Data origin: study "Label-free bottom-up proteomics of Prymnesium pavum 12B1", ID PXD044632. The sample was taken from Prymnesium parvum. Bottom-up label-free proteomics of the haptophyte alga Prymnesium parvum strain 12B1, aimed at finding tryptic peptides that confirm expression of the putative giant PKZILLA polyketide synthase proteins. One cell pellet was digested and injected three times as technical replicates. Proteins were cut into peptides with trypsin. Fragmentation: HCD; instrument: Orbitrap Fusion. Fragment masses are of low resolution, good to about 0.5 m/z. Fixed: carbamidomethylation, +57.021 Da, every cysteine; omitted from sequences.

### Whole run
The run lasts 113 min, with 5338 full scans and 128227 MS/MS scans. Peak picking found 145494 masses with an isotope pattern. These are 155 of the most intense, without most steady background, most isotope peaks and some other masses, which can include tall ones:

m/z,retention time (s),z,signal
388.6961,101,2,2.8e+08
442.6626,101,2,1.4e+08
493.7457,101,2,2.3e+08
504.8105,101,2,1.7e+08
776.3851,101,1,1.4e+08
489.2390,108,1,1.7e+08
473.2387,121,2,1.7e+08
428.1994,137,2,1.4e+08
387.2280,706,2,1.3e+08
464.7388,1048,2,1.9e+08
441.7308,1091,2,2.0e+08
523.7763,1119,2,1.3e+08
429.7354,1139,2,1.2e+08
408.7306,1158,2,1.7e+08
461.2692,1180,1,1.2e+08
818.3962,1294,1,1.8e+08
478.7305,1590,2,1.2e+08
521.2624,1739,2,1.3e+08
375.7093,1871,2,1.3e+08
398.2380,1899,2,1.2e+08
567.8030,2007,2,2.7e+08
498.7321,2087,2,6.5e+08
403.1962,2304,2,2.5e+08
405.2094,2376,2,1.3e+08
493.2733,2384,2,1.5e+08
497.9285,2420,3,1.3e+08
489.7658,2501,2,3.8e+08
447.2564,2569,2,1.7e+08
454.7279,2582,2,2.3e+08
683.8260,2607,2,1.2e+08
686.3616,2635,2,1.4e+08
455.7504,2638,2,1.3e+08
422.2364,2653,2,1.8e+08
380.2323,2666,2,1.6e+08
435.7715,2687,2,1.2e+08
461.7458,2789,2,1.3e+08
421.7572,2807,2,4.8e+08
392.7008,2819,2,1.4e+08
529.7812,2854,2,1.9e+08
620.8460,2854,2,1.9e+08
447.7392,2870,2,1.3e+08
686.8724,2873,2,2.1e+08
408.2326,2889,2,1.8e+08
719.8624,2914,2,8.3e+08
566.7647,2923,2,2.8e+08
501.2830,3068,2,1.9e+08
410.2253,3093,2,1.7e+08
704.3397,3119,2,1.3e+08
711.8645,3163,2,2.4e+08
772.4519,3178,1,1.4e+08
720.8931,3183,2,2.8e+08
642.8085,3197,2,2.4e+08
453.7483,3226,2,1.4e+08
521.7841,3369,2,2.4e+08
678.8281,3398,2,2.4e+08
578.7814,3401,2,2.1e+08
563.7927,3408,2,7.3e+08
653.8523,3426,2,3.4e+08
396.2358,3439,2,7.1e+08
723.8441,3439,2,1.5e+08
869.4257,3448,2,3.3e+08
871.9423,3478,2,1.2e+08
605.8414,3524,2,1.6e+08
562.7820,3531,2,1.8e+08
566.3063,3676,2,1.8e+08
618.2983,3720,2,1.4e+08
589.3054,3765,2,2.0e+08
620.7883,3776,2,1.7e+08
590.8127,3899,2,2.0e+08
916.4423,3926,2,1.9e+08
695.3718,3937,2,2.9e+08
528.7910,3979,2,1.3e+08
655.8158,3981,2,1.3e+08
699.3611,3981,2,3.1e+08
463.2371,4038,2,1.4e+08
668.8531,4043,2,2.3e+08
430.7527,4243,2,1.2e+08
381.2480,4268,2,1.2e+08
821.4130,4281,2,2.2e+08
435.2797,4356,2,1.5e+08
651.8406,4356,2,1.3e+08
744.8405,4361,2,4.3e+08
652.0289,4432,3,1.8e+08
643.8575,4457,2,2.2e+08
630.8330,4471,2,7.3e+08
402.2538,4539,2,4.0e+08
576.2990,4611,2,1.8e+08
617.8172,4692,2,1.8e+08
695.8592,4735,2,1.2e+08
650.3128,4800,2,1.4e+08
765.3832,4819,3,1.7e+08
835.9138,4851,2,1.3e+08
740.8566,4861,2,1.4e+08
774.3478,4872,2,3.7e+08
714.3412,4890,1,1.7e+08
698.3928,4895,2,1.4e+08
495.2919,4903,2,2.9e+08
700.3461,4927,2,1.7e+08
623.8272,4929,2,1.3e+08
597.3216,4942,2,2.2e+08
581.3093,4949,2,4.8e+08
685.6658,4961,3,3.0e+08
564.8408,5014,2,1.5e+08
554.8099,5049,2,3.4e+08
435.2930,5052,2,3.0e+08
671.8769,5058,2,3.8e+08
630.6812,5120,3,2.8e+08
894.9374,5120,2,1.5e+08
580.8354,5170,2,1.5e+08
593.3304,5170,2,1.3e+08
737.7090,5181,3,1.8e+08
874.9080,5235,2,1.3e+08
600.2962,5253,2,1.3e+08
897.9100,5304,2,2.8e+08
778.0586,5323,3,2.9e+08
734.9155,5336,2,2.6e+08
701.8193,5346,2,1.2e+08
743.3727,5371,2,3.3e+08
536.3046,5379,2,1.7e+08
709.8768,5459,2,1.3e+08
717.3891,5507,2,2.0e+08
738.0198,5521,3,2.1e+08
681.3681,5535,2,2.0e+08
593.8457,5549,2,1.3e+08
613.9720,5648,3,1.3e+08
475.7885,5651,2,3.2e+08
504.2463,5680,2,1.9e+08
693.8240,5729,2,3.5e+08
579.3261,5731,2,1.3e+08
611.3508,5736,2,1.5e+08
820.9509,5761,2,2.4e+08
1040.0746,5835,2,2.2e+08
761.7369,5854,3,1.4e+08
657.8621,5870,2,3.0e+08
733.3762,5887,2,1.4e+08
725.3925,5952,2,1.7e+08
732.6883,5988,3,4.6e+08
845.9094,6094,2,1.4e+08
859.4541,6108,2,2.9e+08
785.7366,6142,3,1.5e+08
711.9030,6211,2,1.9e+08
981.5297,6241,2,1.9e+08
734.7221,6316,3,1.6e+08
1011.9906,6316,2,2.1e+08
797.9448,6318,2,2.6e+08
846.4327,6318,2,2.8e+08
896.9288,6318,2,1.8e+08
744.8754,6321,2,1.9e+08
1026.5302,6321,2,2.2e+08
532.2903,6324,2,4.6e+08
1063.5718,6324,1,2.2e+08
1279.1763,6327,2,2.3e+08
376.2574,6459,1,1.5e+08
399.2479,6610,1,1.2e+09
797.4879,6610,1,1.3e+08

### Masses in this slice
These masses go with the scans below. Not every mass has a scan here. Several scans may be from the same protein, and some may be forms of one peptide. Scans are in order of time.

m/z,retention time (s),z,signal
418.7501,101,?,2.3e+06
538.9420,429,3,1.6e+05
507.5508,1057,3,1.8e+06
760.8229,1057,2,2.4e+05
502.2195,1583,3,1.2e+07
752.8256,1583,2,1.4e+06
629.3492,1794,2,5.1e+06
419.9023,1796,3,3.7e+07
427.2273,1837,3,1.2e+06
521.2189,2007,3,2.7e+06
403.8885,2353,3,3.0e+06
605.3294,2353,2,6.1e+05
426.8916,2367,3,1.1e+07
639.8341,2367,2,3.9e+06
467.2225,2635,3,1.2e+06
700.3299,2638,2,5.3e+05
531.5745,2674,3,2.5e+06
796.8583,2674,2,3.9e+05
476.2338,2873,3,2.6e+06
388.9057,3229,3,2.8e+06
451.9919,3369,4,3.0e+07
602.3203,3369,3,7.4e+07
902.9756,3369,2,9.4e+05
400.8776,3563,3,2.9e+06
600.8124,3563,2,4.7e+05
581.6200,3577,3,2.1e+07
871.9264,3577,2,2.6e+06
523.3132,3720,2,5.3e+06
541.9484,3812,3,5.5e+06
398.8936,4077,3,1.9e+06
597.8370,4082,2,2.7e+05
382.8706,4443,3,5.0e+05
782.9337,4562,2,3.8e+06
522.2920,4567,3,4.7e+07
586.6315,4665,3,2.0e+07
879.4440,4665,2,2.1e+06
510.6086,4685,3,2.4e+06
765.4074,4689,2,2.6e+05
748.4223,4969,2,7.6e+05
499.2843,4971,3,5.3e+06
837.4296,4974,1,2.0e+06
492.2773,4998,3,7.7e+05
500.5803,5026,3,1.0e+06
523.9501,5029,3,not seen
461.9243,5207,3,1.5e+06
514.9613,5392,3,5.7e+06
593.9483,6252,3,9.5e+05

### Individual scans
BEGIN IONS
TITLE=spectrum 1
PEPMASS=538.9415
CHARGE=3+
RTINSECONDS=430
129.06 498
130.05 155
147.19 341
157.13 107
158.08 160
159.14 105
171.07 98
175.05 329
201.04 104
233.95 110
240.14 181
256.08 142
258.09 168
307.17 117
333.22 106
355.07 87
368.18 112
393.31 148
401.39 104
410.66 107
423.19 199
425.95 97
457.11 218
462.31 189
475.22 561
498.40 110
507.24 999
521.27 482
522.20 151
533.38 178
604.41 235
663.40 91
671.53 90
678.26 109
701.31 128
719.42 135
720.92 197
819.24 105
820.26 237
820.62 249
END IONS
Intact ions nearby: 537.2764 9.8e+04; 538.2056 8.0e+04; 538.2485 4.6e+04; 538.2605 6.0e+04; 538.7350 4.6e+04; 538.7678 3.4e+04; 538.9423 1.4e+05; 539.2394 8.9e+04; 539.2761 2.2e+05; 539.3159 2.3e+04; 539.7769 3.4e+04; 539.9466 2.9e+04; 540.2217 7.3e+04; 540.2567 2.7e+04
Plausible peptides:
* SSVVRPHSSSVGNSSK (fairly confident)
Source protein: Formin-like protein (AB1Y20_001360, A0AB34KBH9)
Annotated peaks: 129.06 (y1-H2O), 147.19 (y1), 157.13 (b2-H2O), 175.05 (b2), 233.95 (y2), 256.08 (b3-H2O), 425.95 (b8^2), 475.22 (y5-NH3 or y14-H2O^3), 671.53 (y13^2), 678.26 (y7), 720.92 (y14^2)

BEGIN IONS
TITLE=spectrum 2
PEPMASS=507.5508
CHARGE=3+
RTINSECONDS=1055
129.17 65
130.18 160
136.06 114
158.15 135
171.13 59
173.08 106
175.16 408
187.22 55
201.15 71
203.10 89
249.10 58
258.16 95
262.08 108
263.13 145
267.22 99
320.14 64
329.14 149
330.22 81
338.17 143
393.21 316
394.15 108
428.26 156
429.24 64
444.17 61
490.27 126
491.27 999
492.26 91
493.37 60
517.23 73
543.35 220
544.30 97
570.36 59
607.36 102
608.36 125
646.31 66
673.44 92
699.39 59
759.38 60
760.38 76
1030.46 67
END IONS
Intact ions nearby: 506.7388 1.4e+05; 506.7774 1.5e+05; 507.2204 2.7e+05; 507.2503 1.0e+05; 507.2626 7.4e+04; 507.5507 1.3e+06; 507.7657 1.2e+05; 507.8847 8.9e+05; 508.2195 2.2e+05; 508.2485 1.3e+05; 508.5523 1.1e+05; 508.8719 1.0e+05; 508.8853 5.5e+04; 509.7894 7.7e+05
Plausible peptides:
* MAEHTQSEDVAM[+15.9949]R (confident)
Source protein: Transketolase (AB1Y20_001619, A0AB34K965)
Annotated peaks: 158.15 (y1-NH3), 175.16 (y1), 203.10 (b2), 393.21 (y3), 394.15 (y3 iso1), 492.26 (y4), 570.36 (b5), 607.36 (y5)

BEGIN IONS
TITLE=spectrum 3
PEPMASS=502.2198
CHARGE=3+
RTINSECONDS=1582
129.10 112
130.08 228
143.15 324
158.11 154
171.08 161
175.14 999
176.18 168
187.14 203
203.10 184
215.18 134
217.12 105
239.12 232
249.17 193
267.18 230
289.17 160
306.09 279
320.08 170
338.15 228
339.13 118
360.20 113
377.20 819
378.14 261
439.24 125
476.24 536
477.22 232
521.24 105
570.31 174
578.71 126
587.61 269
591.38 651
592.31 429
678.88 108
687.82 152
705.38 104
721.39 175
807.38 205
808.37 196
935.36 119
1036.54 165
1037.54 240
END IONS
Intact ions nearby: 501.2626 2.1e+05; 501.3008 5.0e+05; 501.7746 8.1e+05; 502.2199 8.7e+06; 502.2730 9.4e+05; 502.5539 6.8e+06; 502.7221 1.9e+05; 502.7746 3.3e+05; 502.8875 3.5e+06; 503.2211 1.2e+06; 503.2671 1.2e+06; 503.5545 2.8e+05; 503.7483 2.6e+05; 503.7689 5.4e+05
Against scan 2, this peptide measures about 15.99 Da lighter. Recurring here: that scan's b2, b5 and y1. Shifted by that mass: that scan's y3 to 377.20, y4 to 476.24, y5 to 591.38.
Plausible peptides:
* MAEHTQSEDVAMR (confident)
Source protein: Transketolase (AB1Y20_001619, A0AB34K965)
Annotated peaks: 158.11 (y1-NH3), 175.14 (y1), 203.10 (b2), 289.17 (y2-NH3), 306.09 (y2), 360.20 (y3-NH3), 377.20 (y3), 378.14 (y3 iso1), 476.24 (y4), 477.22 (y4 iso1), 570.31 (b5), 587.61 (y10^2), 591.38 (y5), 807.38 (y7), 935.36 (y8), 1036.54 (y9)

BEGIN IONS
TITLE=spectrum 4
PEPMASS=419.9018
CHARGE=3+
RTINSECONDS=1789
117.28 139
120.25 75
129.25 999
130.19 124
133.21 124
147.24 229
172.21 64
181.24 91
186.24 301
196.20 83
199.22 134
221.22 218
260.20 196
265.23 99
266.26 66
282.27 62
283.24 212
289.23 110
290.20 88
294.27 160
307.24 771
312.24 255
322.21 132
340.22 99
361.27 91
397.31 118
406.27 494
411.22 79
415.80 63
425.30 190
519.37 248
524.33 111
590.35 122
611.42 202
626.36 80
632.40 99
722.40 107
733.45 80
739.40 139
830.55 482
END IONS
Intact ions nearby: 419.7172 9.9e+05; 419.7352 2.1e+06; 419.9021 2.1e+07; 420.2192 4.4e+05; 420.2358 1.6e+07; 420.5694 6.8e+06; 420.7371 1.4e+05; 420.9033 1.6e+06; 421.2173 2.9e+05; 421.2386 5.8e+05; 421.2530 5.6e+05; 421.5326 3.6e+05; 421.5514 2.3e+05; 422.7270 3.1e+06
Plausible peptides:
* AGNGKPTLIVCK (confident)
Source protein: Transketolase (AB1Y20_001619, A0AB34K965)
Annotated peaks: 129.25 (b2 or y1-H2O), 147.24 (y1), 260.20 (y4^2), 282.27 (b4-H2O), 283.24 (b4-NH3), 289.23 (y2-H2O), 307.24 (y2), 361.27 (b8-H2O^2), 406.27 (y3), 411.22 (b5-NH3), 415.80 (y7^2), 519.37 (y4), 626.36 (b7), 632.40 (y5), 722.40 (b8-NH3), 733.45 (y6), 739.40 (b8), 830.55 (y7)

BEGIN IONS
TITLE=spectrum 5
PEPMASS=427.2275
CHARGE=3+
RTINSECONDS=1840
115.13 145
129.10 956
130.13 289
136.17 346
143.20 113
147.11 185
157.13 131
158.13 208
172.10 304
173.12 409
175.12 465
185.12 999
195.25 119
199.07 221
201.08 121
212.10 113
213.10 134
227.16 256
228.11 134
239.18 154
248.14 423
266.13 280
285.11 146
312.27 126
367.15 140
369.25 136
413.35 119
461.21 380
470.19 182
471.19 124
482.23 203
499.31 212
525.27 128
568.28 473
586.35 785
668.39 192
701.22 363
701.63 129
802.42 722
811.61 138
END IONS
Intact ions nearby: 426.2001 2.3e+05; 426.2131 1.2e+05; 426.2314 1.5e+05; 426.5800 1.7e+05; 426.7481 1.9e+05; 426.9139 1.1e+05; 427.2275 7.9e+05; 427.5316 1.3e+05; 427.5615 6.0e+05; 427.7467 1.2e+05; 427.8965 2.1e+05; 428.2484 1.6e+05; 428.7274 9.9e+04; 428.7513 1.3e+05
Plausible peptides:
* VIGAHTDSPNLR (confident)
Source protein: aspartyl aminopeptidase (AB1Y20_010138, A0AB34K416)
Annotated peaks: 157.13 (y1-H2O), 158.13 (y1-NH3), 175.12 (y1), 185.12 (a2), 195.25 (b2-H2O), 213.10 (b2), 470.19 (y8^2), 482.23 (y4-NH3), 499.31 (y4), 525.27 (y10-H2O^2), 568.28 (y5-H2O), 586.35 (y5), 701.22 (y6), 802.42 (y7)

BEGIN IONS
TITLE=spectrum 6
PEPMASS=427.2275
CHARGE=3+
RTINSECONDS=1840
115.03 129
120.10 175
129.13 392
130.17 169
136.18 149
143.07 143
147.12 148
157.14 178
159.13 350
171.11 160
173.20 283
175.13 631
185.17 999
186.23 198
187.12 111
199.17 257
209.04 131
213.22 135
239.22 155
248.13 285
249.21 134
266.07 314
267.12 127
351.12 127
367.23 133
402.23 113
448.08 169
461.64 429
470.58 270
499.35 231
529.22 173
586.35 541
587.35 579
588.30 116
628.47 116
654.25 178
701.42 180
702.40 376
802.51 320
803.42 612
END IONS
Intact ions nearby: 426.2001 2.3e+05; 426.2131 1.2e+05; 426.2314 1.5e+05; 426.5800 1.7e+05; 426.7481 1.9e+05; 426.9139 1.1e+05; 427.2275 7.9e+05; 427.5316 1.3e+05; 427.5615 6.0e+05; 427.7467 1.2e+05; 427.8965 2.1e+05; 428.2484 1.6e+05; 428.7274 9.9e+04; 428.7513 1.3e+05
The same precursor as scan 5 and at about the same time. Recurring here: that scan's b2, y1, y4, y5, y6, y7 and y8^2.
Plausible peptides:
* VIGAHTDSPNLR (confident)
Source protein: aspartyl aminopeptidase (AB1Y20_010138, A0AB34K416)
Annotated peaks: 157.14 (y1-H2O), 175.13 (y1), 185.17 (a2), 213.22 (b2), 470.58 (y8^2), 499.35 (y4), 586.35 (y5), 701.42 (y6), 802.51 (y7)

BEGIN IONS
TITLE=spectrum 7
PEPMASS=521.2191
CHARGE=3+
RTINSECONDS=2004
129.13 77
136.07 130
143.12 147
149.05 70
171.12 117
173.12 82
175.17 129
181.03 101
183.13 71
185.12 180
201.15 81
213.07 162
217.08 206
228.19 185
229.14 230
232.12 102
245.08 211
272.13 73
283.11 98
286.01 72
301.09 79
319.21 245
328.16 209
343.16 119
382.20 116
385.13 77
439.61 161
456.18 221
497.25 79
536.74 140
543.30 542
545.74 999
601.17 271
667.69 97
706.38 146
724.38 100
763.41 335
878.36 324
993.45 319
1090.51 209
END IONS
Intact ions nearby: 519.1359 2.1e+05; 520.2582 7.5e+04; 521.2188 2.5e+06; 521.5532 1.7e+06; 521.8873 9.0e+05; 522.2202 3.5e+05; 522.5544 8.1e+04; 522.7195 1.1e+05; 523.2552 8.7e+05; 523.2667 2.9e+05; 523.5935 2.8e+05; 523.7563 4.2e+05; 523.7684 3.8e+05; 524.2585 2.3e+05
Plausible peptides:
* GGLDEPDDGYSHSGR (confident)
Source protein: RRM domain-containing protein (AB1Y20_014261, A0AB34IDI4)
Annotated peaks: 136.07 (Imm-Y), 175.17 (y1), 228.19 (b3), 232.12 (y2), 272.13 (y5^2), 301.09 (y3-H2O), 319.21 (y3), 343.16 (b4), 382.20 (y7^2), 439.61 (y8^2 or y12-H2O^3), 456.18 (y4), 497.25 (y9^2), 536.74 (y10-H2O^2), 543.30 (y5), 545.74 (y10^2), 667.69 (y12^2), 706.38 (y6), 724.38 (y13^2), 763.41 (y7), 878.36 (y8), 993.45 (y9), 1090.51 (y10)

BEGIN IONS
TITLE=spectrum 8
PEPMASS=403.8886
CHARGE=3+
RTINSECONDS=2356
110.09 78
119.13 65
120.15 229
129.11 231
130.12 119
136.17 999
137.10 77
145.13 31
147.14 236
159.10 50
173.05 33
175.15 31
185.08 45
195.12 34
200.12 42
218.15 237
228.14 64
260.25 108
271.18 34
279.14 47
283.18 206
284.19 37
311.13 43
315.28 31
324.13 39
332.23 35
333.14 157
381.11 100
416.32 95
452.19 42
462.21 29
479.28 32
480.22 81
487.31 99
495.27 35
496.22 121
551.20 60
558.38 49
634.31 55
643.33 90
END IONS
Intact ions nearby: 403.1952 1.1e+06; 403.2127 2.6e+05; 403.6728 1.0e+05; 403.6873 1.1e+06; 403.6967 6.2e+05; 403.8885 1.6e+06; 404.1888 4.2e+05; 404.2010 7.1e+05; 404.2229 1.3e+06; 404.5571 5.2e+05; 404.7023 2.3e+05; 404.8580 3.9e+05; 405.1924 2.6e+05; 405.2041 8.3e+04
Plausible peptides:
* ADHGVATAAGVLK (confident)
Source protein: ABC transporter domain-containing protein (AB1Y20_015341, A0AB34K0K0)
Annotated peaks: 110.09 (Imm-H), 129.11 (y1-H2O), 147.14 (y1), 159.10 (a2), 260.25 (y2), 324.13 (b3), 381.11 (b4), 416.32 (y4), 452.19 (a5), 462.21 (b5-H2O), 480.22 (b5), 487.31 (y5), 551.20 (b6), 558.38 (y6), 634.31 (b7-H2O)

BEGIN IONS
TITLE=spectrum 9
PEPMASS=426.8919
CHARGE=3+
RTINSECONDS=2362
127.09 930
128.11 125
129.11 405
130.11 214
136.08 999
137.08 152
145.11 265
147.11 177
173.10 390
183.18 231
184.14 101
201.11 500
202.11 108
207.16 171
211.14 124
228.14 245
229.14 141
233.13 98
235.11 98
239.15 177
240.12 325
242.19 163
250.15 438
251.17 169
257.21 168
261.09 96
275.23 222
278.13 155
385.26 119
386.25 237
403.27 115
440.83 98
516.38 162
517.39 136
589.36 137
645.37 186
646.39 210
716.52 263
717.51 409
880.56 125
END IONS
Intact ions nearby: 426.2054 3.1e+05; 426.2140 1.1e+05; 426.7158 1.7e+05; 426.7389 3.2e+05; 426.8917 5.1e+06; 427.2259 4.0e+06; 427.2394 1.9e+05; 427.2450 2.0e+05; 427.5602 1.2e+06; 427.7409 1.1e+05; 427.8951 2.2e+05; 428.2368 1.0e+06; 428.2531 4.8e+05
Plausible peptides:
* GDLNYAEIQKK (confident)
Source protein: ADF-H domain-containing protein (AB1Y20_012498, A0AB34ILJ6)
Annotated peaks: 129.11 (y1-H2O), 136.08 (Imm-Y), 145.11 (a2), 147.11 (y1), 173.10 (b2), 257.21 (y2-H2O), 275.23 (y2), 385.26 (y3-H2O), 386.25 (y3-NH3), 403.27 (y3), 516.38 (y4), 645.37 (y5), 716.52 (y6)

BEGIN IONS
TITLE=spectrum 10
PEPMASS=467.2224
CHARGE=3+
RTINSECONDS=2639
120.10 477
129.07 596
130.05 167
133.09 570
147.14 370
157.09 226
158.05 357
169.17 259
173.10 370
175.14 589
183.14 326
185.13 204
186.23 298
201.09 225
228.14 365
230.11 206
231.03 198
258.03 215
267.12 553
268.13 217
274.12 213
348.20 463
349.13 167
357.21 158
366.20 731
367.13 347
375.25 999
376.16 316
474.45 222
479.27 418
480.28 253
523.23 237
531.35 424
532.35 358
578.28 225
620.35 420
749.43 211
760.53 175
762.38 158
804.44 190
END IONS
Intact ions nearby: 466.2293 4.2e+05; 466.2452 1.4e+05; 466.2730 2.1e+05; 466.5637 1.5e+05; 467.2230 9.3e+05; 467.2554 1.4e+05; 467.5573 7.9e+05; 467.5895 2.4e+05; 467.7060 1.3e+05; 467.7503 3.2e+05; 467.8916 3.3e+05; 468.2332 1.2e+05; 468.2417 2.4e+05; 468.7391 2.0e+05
Plausible peptides:
* HEVLCDDGVTVR (confident)
Source protein: ABC transporter domain-containing protein (AB1Y20_015341, A0AB34K0K0)
Annotated peaks: 157.09 (y1-H2O), 175.14 (y1), 267.12 (b2), 274.12 (y2), 348.20 (b3-H2O), 357.21 (y3-H2O), 366.20 (b3), 375.25 (y3), 376.16 (y3 iso1), 474.45 (y4), 479.27 (b4), 531.35 (y5)

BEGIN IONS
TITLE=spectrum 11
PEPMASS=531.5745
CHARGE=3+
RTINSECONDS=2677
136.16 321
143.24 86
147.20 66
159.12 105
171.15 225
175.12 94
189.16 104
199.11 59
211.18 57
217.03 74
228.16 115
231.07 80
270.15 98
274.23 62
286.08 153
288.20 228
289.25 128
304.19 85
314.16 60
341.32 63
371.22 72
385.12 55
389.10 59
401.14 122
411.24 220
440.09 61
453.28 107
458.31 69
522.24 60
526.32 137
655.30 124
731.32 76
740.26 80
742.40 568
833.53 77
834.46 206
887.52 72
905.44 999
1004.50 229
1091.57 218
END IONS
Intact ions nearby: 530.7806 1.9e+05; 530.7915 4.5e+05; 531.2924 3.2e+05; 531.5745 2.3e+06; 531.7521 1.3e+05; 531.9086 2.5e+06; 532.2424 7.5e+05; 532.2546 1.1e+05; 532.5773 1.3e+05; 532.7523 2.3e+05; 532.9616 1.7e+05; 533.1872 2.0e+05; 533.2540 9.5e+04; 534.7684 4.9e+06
Plausible peptides:
* LGDDTSVYSEDHVR (confident)
Source protein: Protein kinase domain-containing protein (AB1Y20_010448, A0AB34INQ3)
Annotated peaks: 136.16 (Imm-Y), 171.15 (b2), 175.12 (y1), 274.23 (y2), 286.08 (b3), 401.14 (b4), 411.24 (y3), 453.28 (y7^2), 526.32 (y4), 655.30 (y5), 731.32 (y13-H2O^2), 740.26 (y13^2), 742.40 (y6), 905.44 (y7), 1004.50 (y8), 1091.57 (y9)

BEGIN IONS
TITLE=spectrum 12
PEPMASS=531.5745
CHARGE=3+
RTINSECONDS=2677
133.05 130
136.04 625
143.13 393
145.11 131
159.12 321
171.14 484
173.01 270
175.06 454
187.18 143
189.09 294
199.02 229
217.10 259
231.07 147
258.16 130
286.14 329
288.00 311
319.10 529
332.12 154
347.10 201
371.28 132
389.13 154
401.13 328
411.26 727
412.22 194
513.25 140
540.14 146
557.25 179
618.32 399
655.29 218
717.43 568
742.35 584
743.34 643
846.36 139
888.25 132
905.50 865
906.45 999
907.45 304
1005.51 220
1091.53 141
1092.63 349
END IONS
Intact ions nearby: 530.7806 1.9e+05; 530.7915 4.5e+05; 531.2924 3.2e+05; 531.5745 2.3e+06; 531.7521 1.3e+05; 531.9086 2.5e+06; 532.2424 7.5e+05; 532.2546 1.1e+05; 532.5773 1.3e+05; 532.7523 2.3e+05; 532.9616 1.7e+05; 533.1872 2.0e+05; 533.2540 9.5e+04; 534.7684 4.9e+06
Same precursor as scan 11 and at about the same time. The peaks in common include scan 11's b3, b4, y1, y3, y5, y6, y7 and y9.
Plausible peptides:
* LGDDTSVYSEDHVR (confident)
Source protein: Protein kinase domain-containing protein (AB1Y20_010448, A0AB34INQ3)
Annotated peaks: 136.04 (Imm-Y), 143.13 (a2), 171.14 (b2), 175.06 (y1), 258.16 (a3), 286.14 (b3), 401.13 (b4), 411.26 (y3), 412.22 (y3 iso1), 655.29 (y5), 742.35 (y6), 905.50 (y7), 1091.53 (y9)

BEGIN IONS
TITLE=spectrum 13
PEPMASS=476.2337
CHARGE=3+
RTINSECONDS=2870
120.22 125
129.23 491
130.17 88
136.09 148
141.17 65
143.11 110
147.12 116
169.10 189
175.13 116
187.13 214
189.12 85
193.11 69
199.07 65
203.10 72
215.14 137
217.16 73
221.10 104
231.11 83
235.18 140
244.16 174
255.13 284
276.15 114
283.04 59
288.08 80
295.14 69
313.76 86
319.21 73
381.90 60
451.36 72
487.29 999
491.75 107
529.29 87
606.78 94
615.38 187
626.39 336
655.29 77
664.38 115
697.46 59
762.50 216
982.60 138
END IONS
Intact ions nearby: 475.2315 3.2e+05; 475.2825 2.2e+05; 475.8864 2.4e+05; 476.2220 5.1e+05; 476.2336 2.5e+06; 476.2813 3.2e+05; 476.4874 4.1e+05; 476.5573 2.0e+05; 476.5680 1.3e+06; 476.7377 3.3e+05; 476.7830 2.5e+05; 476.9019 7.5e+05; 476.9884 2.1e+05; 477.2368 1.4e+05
Plausible peptides:
* VDTEGYFKPASGR (confident)
Source protein: GST N-terminal domain-containing protein (AB1Y20_001220, A0AB34K7J5)
Annotated peaks: 120.22 (Imm-F), 136.09 (Imm-Y), 175.13 (y1), 187.13 (a2), 215.14 (b2), 244.16 (y5^2), 255.13 (y7^3), 319.21 (y3), 381.90 (y7^2), 487.29 (y5), 491.75 (y9^2), 606.78 (y11^2), 615.38 (y6), 626.39 (b12^2), 655.29 (y12-H2O^2), 664.38 (y12^2), 762.50 (y7), 982.60 (y9)

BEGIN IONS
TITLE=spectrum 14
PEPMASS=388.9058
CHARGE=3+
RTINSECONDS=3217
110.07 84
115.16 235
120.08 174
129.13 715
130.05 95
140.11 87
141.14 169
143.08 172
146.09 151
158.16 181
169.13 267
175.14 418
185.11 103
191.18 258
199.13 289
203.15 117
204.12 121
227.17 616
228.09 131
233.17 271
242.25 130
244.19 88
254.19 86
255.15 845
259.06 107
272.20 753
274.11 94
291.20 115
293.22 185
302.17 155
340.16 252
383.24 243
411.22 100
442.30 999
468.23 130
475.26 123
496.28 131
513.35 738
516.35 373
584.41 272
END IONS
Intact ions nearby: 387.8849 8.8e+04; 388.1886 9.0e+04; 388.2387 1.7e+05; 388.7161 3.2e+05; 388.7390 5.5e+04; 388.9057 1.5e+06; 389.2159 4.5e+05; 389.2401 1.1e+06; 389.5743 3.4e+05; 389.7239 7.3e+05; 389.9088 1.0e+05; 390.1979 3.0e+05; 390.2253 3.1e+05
Plausible peptides:
* LKPEIAAGLPR (confident)
Source protein: ABC transporter domain-containing protein (AB1Y20_015341, A0AB34K0K0)
Annotated peaks: 158.16 (y1-NH3), 175.14 (y1), 242.25 (b2), 254.19 (y2-H2O), 255.15 (y2-NH3), 272.20 (y2), 291.20 (b5^2), 383.24 (precursor-H2O^3), 442.30 (y4), 468.23 (b4), 496.28 (b10^2 or y5-NH3), 513.35 (y5), 584.41 (y6)

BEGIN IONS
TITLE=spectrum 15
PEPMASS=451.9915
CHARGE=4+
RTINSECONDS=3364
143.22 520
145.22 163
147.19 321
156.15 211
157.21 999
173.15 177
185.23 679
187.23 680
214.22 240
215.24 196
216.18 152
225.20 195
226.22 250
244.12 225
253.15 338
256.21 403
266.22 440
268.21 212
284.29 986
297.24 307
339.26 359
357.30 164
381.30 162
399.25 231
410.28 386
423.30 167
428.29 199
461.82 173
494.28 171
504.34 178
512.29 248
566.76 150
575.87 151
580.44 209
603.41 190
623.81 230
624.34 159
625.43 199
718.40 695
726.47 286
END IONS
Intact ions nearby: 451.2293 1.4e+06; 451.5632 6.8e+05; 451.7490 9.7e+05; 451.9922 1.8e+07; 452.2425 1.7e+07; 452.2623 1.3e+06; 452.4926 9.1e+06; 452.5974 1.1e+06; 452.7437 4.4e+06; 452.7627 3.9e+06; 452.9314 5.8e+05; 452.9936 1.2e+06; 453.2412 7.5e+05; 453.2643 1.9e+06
Plausible peptides:
* LAAATLNTADHTIIDHK (confident)
Source protein: Transketolase (AB1Y20_001619, A0AB34K965)
Annotated peaks: 147.19 (y1), 157.21 (a2), 185.23 (b2), 256.21 (b3), 266.22 (y2-H2O), 284.29 (y2), 399.25 (y3), 410.28 (b5-H2O), 428.29 (b5), 494.28 (y4-H2O), 512.29 (y4), 575.87 (y10^2), 625.43 (y5), 726.47 (y6)

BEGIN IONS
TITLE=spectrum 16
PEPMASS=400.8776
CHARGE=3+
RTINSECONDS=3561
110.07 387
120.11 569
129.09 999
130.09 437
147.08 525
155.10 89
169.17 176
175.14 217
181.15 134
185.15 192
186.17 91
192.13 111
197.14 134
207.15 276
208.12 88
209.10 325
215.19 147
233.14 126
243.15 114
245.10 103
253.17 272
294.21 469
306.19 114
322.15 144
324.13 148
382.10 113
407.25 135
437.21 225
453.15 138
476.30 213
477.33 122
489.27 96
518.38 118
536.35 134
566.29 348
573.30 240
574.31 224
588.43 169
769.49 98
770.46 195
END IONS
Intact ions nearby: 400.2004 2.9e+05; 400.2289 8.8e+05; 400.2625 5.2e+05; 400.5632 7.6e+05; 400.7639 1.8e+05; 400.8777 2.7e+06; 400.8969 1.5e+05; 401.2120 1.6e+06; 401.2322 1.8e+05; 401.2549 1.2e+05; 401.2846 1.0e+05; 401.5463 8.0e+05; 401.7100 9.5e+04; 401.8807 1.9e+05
Plausible peptides:
* LAHDEVELFK (confident)
Source protein: ABC transporter domain-containing protein (AB1Y20_015341, A0AB34K0K0)
Annotated peaks: 110.07 (Imm-H), 120.11 (Imm-F), 129.09 (y1-H2O), 147.08 (y1), 185.15 (b2), 294.21 (y2), 322.15 (b3), 324.13 (b6-H2O^2), 407.25 (y3), 437.21 (b4), 536.35 (y4), 566.29 (b5)

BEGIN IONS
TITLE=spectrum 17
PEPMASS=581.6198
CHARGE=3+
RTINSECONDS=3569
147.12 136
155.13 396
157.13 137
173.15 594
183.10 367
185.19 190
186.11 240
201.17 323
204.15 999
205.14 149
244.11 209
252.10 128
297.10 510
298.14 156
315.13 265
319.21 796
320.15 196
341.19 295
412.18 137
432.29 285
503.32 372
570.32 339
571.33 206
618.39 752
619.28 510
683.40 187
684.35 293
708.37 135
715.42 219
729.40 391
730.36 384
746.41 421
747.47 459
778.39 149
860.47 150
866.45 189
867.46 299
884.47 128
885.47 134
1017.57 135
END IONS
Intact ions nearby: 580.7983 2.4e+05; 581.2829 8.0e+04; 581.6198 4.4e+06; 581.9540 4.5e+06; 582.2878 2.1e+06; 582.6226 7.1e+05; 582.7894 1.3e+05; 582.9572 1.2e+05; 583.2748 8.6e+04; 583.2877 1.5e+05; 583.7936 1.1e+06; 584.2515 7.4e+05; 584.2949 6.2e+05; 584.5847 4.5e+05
Plausible peptides:
* EANPDKASALQDAIDGK (confident)
Source protein: Transketolase (AB1Y20_001619, A0AB34K965)
Annotated peaks: 147.12 (y1), 173.15 (a2), 183.10 (b2-H2O), 186.11 (y2-H2O), 201.17 (b2), 204.15 (y2), 252.10 (y5^2), 315.13 (b3), 319.21 (y3), 412.18 (b4), 432.29 (y4), 503.32 (y5), 618.39 (y6), 708.37 (b7-H2O), 729.40 (y7-NH3), 746.41 (y7), 866.45 (b9-H2O), 867.46 (b9-NH3), 884.47 (b9), 1017.57 (y10)

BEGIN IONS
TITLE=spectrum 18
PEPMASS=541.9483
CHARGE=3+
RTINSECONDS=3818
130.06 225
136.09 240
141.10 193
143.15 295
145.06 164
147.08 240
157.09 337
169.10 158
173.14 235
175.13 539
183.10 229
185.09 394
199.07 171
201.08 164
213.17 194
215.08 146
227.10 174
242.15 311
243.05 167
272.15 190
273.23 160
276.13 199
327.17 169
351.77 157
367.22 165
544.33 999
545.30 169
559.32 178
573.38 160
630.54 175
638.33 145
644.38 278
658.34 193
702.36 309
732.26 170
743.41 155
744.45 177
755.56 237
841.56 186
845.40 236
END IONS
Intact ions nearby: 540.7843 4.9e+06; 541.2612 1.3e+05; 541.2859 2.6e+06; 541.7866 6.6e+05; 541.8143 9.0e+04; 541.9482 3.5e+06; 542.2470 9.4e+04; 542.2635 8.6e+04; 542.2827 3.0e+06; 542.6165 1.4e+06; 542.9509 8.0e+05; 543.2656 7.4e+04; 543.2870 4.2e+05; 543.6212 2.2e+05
Plausible peptides:
* LSAERVQQRAM[+15.9949]YR (leaning)
Source protein: Uncharacterized protein (AB1Y20_008695, A0AB34IU78), if the peptide is right
Annotated peaks: 136.09 (Imm-Y), 157.09 (y1-H2O), 173.14 (a2), 175.13 (y1), 183.10 (b2-H2O), 201.08 (b2), 272.15 (b3), 638.33 (b6-H2O)

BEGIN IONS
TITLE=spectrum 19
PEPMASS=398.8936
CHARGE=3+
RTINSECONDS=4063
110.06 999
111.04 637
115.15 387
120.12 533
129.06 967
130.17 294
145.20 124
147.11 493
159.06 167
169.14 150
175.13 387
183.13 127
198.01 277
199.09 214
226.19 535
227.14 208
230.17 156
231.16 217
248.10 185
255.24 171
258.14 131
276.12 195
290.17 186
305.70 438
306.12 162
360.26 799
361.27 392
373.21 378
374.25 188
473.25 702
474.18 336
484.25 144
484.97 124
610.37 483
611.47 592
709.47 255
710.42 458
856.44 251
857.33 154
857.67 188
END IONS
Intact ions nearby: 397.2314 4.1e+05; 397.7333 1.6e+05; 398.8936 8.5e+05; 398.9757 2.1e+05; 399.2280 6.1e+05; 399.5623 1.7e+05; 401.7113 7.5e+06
Plausible peptides:
* LPQFVHLGQR (confident)
Source protein: Coatomer subunit gamma (AB1Y20_008390, A0AB34IQC3)
Annotated peaks: 110.06 (Imm-H), 120.12 (Imm-F), 175.13 (y1), 183.13 (a2), 305.70 (y5^2), 360.26 (y3), 473.25 (y4), 610.37 (y5), 709.47 (y6), 856.44 (y7), 857.33 (y7 iso1)

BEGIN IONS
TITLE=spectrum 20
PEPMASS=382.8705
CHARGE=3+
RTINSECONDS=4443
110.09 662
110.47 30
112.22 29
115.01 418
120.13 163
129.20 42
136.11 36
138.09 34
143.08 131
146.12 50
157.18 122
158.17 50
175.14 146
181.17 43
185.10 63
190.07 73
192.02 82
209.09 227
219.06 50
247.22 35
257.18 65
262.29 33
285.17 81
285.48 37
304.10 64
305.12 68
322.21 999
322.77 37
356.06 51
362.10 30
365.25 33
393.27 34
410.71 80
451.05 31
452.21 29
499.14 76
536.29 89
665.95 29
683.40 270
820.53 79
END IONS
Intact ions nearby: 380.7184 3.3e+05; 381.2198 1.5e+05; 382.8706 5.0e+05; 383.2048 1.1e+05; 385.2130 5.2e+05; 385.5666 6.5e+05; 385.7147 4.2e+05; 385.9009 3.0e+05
Plausible peptides:
* AALAHFVDFR (confident)
Source protein: DNA topoisomerase (ATP-hydrolyzing) (AB1Y20_011165, A0AB34INT5)
Annotated peaks: 110.09 (Imm-H), 115.01 (a2), 120.13 (Imm-F), 143.08 (b2), 157.18 (y1-H2O), 175.14 (y1), 322.21 (y2), 410.71 (y6^2), 536.29 (y4), 683.40 (y5), 820.53 (y6)

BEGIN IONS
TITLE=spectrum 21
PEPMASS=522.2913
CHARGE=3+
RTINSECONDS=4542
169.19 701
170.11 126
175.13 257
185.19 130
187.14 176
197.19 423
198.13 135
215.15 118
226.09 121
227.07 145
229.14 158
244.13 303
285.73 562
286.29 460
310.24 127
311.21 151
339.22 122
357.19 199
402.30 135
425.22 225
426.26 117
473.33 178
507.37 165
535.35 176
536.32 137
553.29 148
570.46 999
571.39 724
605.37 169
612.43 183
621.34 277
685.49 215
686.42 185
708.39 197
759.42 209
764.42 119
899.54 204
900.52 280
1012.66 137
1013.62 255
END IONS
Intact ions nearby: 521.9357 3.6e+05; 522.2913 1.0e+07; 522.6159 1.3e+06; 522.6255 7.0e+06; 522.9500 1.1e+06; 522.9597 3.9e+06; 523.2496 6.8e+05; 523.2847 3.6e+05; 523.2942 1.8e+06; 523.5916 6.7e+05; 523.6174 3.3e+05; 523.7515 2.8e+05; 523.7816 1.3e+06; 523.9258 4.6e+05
Plausible peptides:
* QDLPVIDVDPAVKR (confident)
Source protein: Transketolase (AB1Y20_001619, A0AB34K965)
Annotated peaks: 175.13 (y1), 226.09 (b2-H2O), 227.07 (b2-NH3), 244.13 (b2), 285.73 (y5^2), 339.22 (b3-H2O), 357.19 (b3), 402.30 (y3), 473.33 (y4), 535.35 (b5-H2O), 553.29 (b5), 570.46 (y5), 685.49 (y6), 764.42 (b7-NH3), 899.54 (y8), 1012.66 (y9)

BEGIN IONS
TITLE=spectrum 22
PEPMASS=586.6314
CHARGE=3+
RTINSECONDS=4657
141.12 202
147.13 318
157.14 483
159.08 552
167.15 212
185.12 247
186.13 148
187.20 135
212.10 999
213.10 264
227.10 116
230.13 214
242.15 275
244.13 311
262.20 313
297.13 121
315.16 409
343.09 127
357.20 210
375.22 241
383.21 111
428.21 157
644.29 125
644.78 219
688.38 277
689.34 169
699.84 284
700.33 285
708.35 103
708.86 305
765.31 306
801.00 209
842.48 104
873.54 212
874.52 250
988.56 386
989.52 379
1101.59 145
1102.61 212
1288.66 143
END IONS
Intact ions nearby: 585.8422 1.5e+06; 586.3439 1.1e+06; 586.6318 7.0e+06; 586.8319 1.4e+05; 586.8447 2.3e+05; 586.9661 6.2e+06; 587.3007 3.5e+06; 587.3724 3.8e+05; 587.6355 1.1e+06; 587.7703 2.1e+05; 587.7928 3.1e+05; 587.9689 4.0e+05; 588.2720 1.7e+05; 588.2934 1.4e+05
Plausible peptides:
* ASALQDAIDGKTPDLDK (confident)
Source protein: Transketolase (AB1Y20_001619, A0AB34K965)
Annotated peaks: 141.12 (b2-H2O), 147.13 (y1), 159.08 (b2), 212.10 (b3-H2O), 230.13 (b3), 244.13 (y2-H2O), 262.20 (y2), 343.09 (b4), 357.20 (y3-H2O), 375.22 (y3), 428.21 (y8-H2O^2), 644.78 (y12^2), 688.38 (y6), 699.84 (y13-NH3^2 or y13-H2O^2), 708.35 (y13^2), 765.31 (y14^2), 873.54 (y8), 988.56 (y9), 1101.59 (y10)

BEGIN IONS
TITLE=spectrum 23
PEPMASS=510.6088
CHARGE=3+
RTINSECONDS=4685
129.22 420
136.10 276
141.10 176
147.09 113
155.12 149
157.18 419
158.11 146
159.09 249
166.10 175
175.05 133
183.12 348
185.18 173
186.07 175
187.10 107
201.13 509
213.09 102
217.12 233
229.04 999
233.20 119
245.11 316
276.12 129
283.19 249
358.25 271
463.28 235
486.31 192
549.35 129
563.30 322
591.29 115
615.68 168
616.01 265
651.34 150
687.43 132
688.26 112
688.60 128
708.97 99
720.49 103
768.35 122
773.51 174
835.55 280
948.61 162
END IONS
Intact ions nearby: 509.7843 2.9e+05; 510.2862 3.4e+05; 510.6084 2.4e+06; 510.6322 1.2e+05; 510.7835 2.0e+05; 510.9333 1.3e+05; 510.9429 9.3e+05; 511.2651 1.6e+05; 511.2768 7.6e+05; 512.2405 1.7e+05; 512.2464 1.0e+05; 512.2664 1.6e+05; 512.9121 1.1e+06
Plausible peptides:
* LDAPGKDLEKPFLS (confident)
Source protein: EamA domain-containing protein (AB1Y20_014532, A0AB34IEM2)
Annotated peaks: 201.13 (a2), 229.04 (b2), 463.28 (y4), 591.29 (y5), 616.01 (y11^2), 651.34 (y12^2), 708.97 (y13^2), 720.49 (y6), 948.61 (y8)

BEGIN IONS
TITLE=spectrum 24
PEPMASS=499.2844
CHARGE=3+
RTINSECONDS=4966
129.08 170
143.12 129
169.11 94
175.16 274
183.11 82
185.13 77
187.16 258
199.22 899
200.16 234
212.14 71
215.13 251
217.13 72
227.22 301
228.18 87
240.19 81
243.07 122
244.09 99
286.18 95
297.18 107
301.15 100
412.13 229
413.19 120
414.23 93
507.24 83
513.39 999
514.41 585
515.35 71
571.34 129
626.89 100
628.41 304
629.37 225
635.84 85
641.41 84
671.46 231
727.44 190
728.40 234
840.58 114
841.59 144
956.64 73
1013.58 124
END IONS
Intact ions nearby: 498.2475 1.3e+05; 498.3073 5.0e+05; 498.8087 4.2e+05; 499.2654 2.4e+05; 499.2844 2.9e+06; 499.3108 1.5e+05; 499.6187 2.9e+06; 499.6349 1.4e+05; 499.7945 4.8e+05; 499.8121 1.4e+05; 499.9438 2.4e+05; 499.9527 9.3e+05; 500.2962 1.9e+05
Plausible peptides:
* LLEGAGDLVDPLKR (confident)
Source protein: ABC transporter domain-containing protein (AB1Y20_015341, A0AB34K0K0)
Annotated peaks: 175.16 (y1), 199.22 (a2), 227.22 (b2), 286.18 (y2-NH3), 507.24 (y9^2), 513.39 (y4), 628.41 (y5), 635.84 (y12^2), 727.44 (y6), 840.58 (y7)

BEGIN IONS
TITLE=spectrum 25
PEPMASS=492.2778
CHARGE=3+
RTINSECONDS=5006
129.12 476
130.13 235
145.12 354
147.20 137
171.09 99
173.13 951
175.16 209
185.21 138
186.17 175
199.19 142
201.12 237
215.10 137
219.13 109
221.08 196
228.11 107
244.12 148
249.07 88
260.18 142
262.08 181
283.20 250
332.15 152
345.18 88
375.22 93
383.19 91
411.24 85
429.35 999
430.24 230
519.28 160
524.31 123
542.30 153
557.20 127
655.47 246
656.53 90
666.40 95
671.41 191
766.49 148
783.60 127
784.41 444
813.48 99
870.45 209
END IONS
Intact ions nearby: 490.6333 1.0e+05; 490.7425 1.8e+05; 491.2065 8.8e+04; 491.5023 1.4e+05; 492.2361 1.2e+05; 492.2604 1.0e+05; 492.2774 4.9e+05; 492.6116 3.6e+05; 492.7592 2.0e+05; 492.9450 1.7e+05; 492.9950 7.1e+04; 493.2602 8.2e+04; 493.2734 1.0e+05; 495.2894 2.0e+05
Plausible peptides:
* DGATTFVQLLPGKK (confident)
Source protein: Uncharacterized protein (AB1Y20_010262, A0AB34K8E2)
Annotated peaks: 129.12 (y1-H2O), 145.12 (a2), 147.20 (y1), 173.13 (b2), 244.12 (b3), 262.08 (y7^3), 332.15 (y3), 345.18 (b4), 429.35 (y4), 430.24 (y4 iso1), 542.30 (y5), 655.47 (y6), 656.53 (y6 iso1), 783.60 (y7)

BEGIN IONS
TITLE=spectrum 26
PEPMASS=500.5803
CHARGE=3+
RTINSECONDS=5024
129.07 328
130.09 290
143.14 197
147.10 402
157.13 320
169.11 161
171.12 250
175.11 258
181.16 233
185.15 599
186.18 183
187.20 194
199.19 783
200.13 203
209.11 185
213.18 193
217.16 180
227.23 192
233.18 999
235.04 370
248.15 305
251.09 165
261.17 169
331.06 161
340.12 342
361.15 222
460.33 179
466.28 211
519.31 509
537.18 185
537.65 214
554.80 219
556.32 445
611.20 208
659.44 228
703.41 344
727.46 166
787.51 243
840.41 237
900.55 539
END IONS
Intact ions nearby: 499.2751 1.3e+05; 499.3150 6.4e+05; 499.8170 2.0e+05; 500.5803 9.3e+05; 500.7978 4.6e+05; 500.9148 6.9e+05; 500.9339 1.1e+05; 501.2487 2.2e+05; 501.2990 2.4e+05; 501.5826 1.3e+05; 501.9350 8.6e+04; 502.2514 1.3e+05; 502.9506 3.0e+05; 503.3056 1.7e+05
Plausible peptides:
* FLMAHGFETFATK (confident)
Source protein: Uncharacterized protein (AB1Y20_001288, A0AB34KBL9)
Annotated peaks: 129.07 (y1-H2O), 147.10 (y1), 233.18 (a2), 248.15 (y2), 261.17 (b2), 466.28 (y4), 519.31 (y9^2), 554.80 (y10^2), 900.55 (y8)

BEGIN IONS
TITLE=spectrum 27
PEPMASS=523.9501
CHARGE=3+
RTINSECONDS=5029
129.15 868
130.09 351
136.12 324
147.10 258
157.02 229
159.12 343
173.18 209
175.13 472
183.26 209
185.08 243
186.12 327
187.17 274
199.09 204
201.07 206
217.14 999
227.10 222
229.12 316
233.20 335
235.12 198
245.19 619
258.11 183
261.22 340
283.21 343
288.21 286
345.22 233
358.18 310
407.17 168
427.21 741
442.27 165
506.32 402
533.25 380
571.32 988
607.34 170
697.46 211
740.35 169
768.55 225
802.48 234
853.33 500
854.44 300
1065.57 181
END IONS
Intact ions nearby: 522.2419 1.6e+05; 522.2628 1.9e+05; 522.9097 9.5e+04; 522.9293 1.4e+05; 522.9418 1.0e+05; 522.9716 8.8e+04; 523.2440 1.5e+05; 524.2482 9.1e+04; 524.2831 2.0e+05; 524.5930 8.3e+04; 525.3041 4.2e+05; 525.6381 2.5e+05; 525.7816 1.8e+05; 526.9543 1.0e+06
Plausible peptides:
* PFIFPDPGKPEGIR (confident)
Source protein: ABC transporter domain-containing protein (AB1Y20_015341, A0AB34K0K0)
Annotated peaks: 157.02 (y1-H2O), 173.18 (y3^2), 175.13 (y1), 217.14 (a2), 227.10 (b2-H2O), 245.19 (b2), 288.21 (y2), 345.22 (y3), 358.18 (b3), 427.21 (y8^2), 533.25 (y10^2), 571.32 (y5), 1065.57 (y10)

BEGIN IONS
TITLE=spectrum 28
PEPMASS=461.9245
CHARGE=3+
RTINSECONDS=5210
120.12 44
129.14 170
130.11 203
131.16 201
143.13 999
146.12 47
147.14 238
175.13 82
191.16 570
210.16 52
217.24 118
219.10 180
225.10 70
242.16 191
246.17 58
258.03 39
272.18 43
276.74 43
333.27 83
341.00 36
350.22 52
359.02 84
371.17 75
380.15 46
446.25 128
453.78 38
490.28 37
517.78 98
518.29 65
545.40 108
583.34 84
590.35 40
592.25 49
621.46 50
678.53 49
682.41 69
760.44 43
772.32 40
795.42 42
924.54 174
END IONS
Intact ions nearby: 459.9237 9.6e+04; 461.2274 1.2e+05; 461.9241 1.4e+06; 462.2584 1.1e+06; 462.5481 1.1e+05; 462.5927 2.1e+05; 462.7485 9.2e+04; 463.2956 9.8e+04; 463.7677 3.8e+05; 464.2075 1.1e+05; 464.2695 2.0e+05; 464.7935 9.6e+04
Plausible peptides:
* SMLQELHVLSVK (confident)
Source protein: ABC transporter domain-containing protein (AB1Y20_015341, A0AB34K0K0)
Annotated peaks: 129.14 (y1-H2O), 130.11 (y1-NH3), 147.14 (y1), 191.16 (a2), 219.10 (b2), 246.17 (y2), 333.27 (y3), 446.25 (y4), 453.78 (y8-H2O^2), 545.40 (y5), 583.34 (y10^2), 682.41 (y6), 795.42 (y7), 924.54 (y8)

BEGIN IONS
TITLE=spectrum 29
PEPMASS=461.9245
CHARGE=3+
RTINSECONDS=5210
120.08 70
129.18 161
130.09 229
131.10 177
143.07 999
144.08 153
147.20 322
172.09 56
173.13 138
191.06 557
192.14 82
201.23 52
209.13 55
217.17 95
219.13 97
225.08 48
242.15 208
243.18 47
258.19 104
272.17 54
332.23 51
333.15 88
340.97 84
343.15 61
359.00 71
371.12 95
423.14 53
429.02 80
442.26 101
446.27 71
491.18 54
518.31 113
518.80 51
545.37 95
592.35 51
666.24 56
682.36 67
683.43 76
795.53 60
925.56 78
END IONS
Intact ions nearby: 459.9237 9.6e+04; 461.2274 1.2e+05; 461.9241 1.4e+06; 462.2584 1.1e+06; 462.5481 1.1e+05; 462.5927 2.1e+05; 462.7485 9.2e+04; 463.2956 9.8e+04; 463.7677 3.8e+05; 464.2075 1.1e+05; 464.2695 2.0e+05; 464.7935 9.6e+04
Same precursor as scan 28 and at about the same time. The peaks in common include scan 28's b2, y1, y3, y4, y5, y6 and y7.
Plausible peptides:
* SMLQELHVLSVK (confident)
Source protein: ABC transporter domain-containing protein (AB1Y20_015341, A0AB34K0K0)
Annotated peaks: 129.18 (y1-H2O), 130.09 (y1-NH3), 147.20 (y1), 191.06 (a2), 219.13 (b2), 332.23 (b3), 333.15 (y3), 442.26 (b4-H2O), 446.27 (y4), 545.37 (y5), 682.36 (y6), 795.53 (y7)

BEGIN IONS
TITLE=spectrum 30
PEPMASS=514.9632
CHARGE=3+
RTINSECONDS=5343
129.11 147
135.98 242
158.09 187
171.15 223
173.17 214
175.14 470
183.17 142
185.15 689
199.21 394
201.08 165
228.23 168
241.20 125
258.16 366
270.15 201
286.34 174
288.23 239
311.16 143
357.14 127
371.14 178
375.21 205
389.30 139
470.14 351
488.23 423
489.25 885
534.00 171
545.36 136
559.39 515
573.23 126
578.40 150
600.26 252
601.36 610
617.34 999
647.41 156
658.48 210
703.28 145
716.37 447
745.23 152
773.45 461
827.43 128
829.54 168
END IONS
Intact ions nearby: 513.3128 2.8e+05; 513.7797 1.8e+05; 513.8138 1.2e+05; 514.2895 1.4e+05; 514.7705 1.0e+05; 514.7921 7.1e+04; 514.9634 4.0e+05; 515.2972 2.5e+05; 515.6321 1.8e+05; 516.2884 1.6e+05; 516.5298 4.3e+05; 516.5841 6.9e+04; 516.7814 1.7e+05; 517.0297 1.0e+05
Plausible peptides:
* ILSDTALLVQGGSLR (confident)
Source protein: Uncharacterized protein (AB1Y20_002529, A0AB34JAW2)
Annotated peaks: 158.09 (y1-NH3), 175.14 (y1), 199.21 (a2), 270.15 (y2-H2O), 288.23 (y2), 375.21 (y3), 489.25 (y5), 601.36 (b6), 617.34 (y6), 716.37 (y7), 827.43 (b8), 829.54 (y8)

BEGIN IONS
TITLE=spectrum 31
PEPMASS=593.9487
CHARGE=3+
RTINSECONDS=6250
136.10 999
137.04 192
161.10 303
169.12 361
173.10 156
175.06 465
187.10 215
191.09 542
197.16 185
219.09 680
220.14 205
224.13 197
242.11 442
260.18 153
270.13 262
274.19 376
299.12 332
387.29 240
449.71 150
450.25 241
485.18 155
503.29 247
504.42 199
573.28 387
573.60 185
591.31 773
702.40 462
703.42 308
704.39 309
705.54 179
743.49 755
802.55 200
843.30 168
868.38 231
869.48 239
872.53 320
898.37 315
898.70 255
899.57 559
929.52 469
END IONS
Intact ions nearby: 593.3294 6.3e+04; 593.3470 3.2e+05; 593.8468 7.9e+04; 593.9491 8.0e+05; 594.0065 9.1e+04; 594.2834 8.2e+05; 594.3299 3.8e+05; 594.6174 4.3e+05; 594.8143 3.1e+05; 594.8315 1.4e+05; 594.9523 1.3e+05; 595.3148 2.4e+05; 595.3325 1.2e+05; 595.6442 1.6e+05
Plausible peptides:
* PGDAEETAAAYISSIER (leaning)
Source protein: Transketolase (AB1Y20_001619, A0AB34K965), if the peptide is right
Annotated peaks: 136.10 (Imm-Y), 175.06 (y1), 242.11 (a3), 270.13 (b3), 591.31 (y5), 704.39 (y6), 705.54 (y6 iso1)

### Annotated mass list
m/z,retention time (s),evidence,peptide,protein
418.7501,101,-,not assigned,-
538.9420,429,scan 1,SSVVRPHSSSVGNSSK,Formin-like protein (A0AB34KBH9)
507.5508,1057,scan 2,MAEHTQSEDVAM[+15.9949]R,Transketolase (A0AB34K965)
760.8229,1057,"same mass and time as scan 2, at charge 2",MAEHTQSEDVAM[+15.9949]R,Transketolase (A0AB34K965)
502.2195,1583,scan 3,MAEHTQSEDVAMR,Transketolase (A0AB34K965)
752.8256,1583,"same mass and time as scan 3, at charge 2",MAEHTQSEDVAMR,Transketolase (A0AB34K965)
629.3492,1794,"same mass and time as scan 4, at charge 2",AGNGKPTLIVCK,Transketolase (A0AB34K965)
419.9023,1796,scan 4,AGNGKPTLIVCK,Transketolase (A0AB34K965)
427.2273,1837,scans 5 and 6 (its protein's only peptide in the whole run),VIGAHTDSPNLR,aspartyl aminopeptidase (A0AB34K416) (rests on one peptide)
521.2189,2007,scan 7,GGLDEPDDGYSHSGR,RRM domain-containing protein (A0AB34IDI4)
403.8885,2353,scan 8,ADHGVATAAGVLK,ABC transporter domain-containing protein (A0AB34K0K0)
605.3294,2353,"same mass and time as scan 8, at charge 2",ADHGVATAAGVLK,ABC transporter domain-containing protein (A0AB34K0K0)
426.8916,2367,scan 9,GDLNYAEIQKK,ADF-H domain-containing protein (A0AB34ILJ6)
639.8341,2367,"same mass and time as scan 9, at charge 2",GDLNYAEIQKK,ADF-H domain-containing protein (A0AB34ILJ6)
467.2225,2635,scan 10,HEVLCDDGVTVR,ABC transporter domain-containing protein (A0AB34K0K0)
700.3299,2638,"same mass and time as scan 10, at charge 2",HEVLCDDGVTVR,ABC transporter domain-containing protein (A0AB34K0K0)
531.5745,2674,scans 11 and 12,LGDDTSVYSEDHVR,Protein kinase domain-containing protein (A0AB34INQ3)
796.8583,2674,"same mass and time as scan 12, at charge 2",LGDDTSVYSEDHVR,Protein kinase domain-containing protein (A0AB34INQ3)
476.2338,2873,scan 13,VDTEGYFKPASGR,GST N-terminal domain-containing protein (A0AB34K7J5)
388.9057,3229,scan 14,LKPEIAAGLPR,ABC transporter domain-containing protein (A0AB34K0K0)
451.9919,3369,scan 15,LAAATLNTADHTIIDHK,Transketolase (A0AB34K965)
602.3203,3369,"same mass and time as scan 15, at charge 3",LAAATLNTADHTIIDHK,Transketolase (A0AB34K965)
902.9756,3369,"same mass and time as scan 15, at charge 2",LAAATLNTADHTIIDHK,Transketolase (A0AB34K965)
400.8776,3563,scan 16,LAHDEVELFK,ABC transporter domain-containing protein (A0AB34K0K0)
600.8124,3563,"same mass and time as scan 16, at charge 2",LAHDEVELFK,ABC transporter domain-containing protein (A0AB34K0K0)
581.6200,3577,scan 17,EANPDKASALQDAIDGK,Transketolase (A0AB34K965)
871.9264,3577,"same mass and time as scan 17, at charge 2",EANPDKASALQDAIDGK,Transketolase (A0AB34K965)
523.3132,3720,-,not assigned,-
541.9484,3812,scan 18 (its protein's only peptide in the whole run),LSAERVQQRAM[+15.9949]YR (uncertain),"Uncharacterized protein (A0AB34IU78), if the peptide is right (rests on one peptide)"
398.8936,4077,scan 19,LPQFVHLGQR,Coatomer subunit gamma (A0AB34IQC3)
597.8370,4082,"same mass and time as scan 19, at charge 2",LPQFVHLGQR,Coatomer subunit gamma (A0AB34IQC3)
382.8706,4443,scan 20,AALAHFVDFR,DNA topoisomerase (ATP-hydrolyzing) (A0AB34INT5)
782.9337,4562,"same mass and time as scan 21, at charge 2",QDLPVIDVDPAVKR,Transketolase (A0AB34K965)
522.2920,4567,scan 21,QDLPVIDVDPAVKR,Transketolase (A0AB34K965)
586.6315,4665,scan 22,ASALQDAIDGKTPDLDK,Transketolase (A0AB34K965)
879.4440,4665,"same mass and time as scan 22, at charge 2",ASALQDAIDGKTPDLDK,Transketolase (A0AB34K965)
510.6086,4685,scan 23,LDAPGKDLEKPFLS,EamA domain-containing protein (A0AB34IEM2)
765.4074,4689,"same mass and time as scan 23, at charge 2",LDAPGKDLEKPFLS,EamA domain-containing protein (A0AB34IEM2)
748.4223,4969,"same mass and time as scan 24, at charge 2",LLEGAGDLVDPLKR,ABC transporter domain-containing protein (A0AB34K0K0)
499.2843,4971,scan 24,LLEGAGDLVDPLKR,ABC transporter domain-containing protein (A0AB34K0K0)
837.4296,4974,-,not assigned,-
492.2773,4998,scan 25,DGATTFVQLLPGKK,Uncharacterized protein (A0AB34K8E2)
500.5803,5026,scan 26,FLMAHGFETFATK,Uncharacterized protein (A0AB34KBL9)
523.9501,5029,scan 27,PFIFPDPGKPEGIR,ABC transporter domain-containing protein (A0AB34K0K0)
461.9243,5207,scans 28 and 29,SMLQELHVLSVK,ABC transporter domain-containing protein (A0AB34K0K0)
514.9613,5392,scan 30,ILSDTALLVQGGSLR,Uncharacterized protein (A0AB34JAW2)
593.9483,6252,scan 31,PGDAEETAAAYISSIER (uncertain),"Transketolase (A0AB34K965), if the peptide is right"

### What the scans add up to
- Scans 2, 3, 4, 15, 17, 21 and 22: 6 peptides of Transketolase (AB1Y20_001619, A0AB34K965). These scans cover residues 178-194, 238-250, 278-289, 361-383 and 561-574 of its 697 residues. Scan 31 may belong here too.
- Scans 8, 10, 14, 16, 24, 27, 28 and 29: 7 peptides of ABC transporter domain-containing protein (AB1Y20_015341, A0AB34K0K0). These scans cover residues 260-271, 462-475, 552-561, 646-657, 790-813 and 871-884 of its 1194 residues.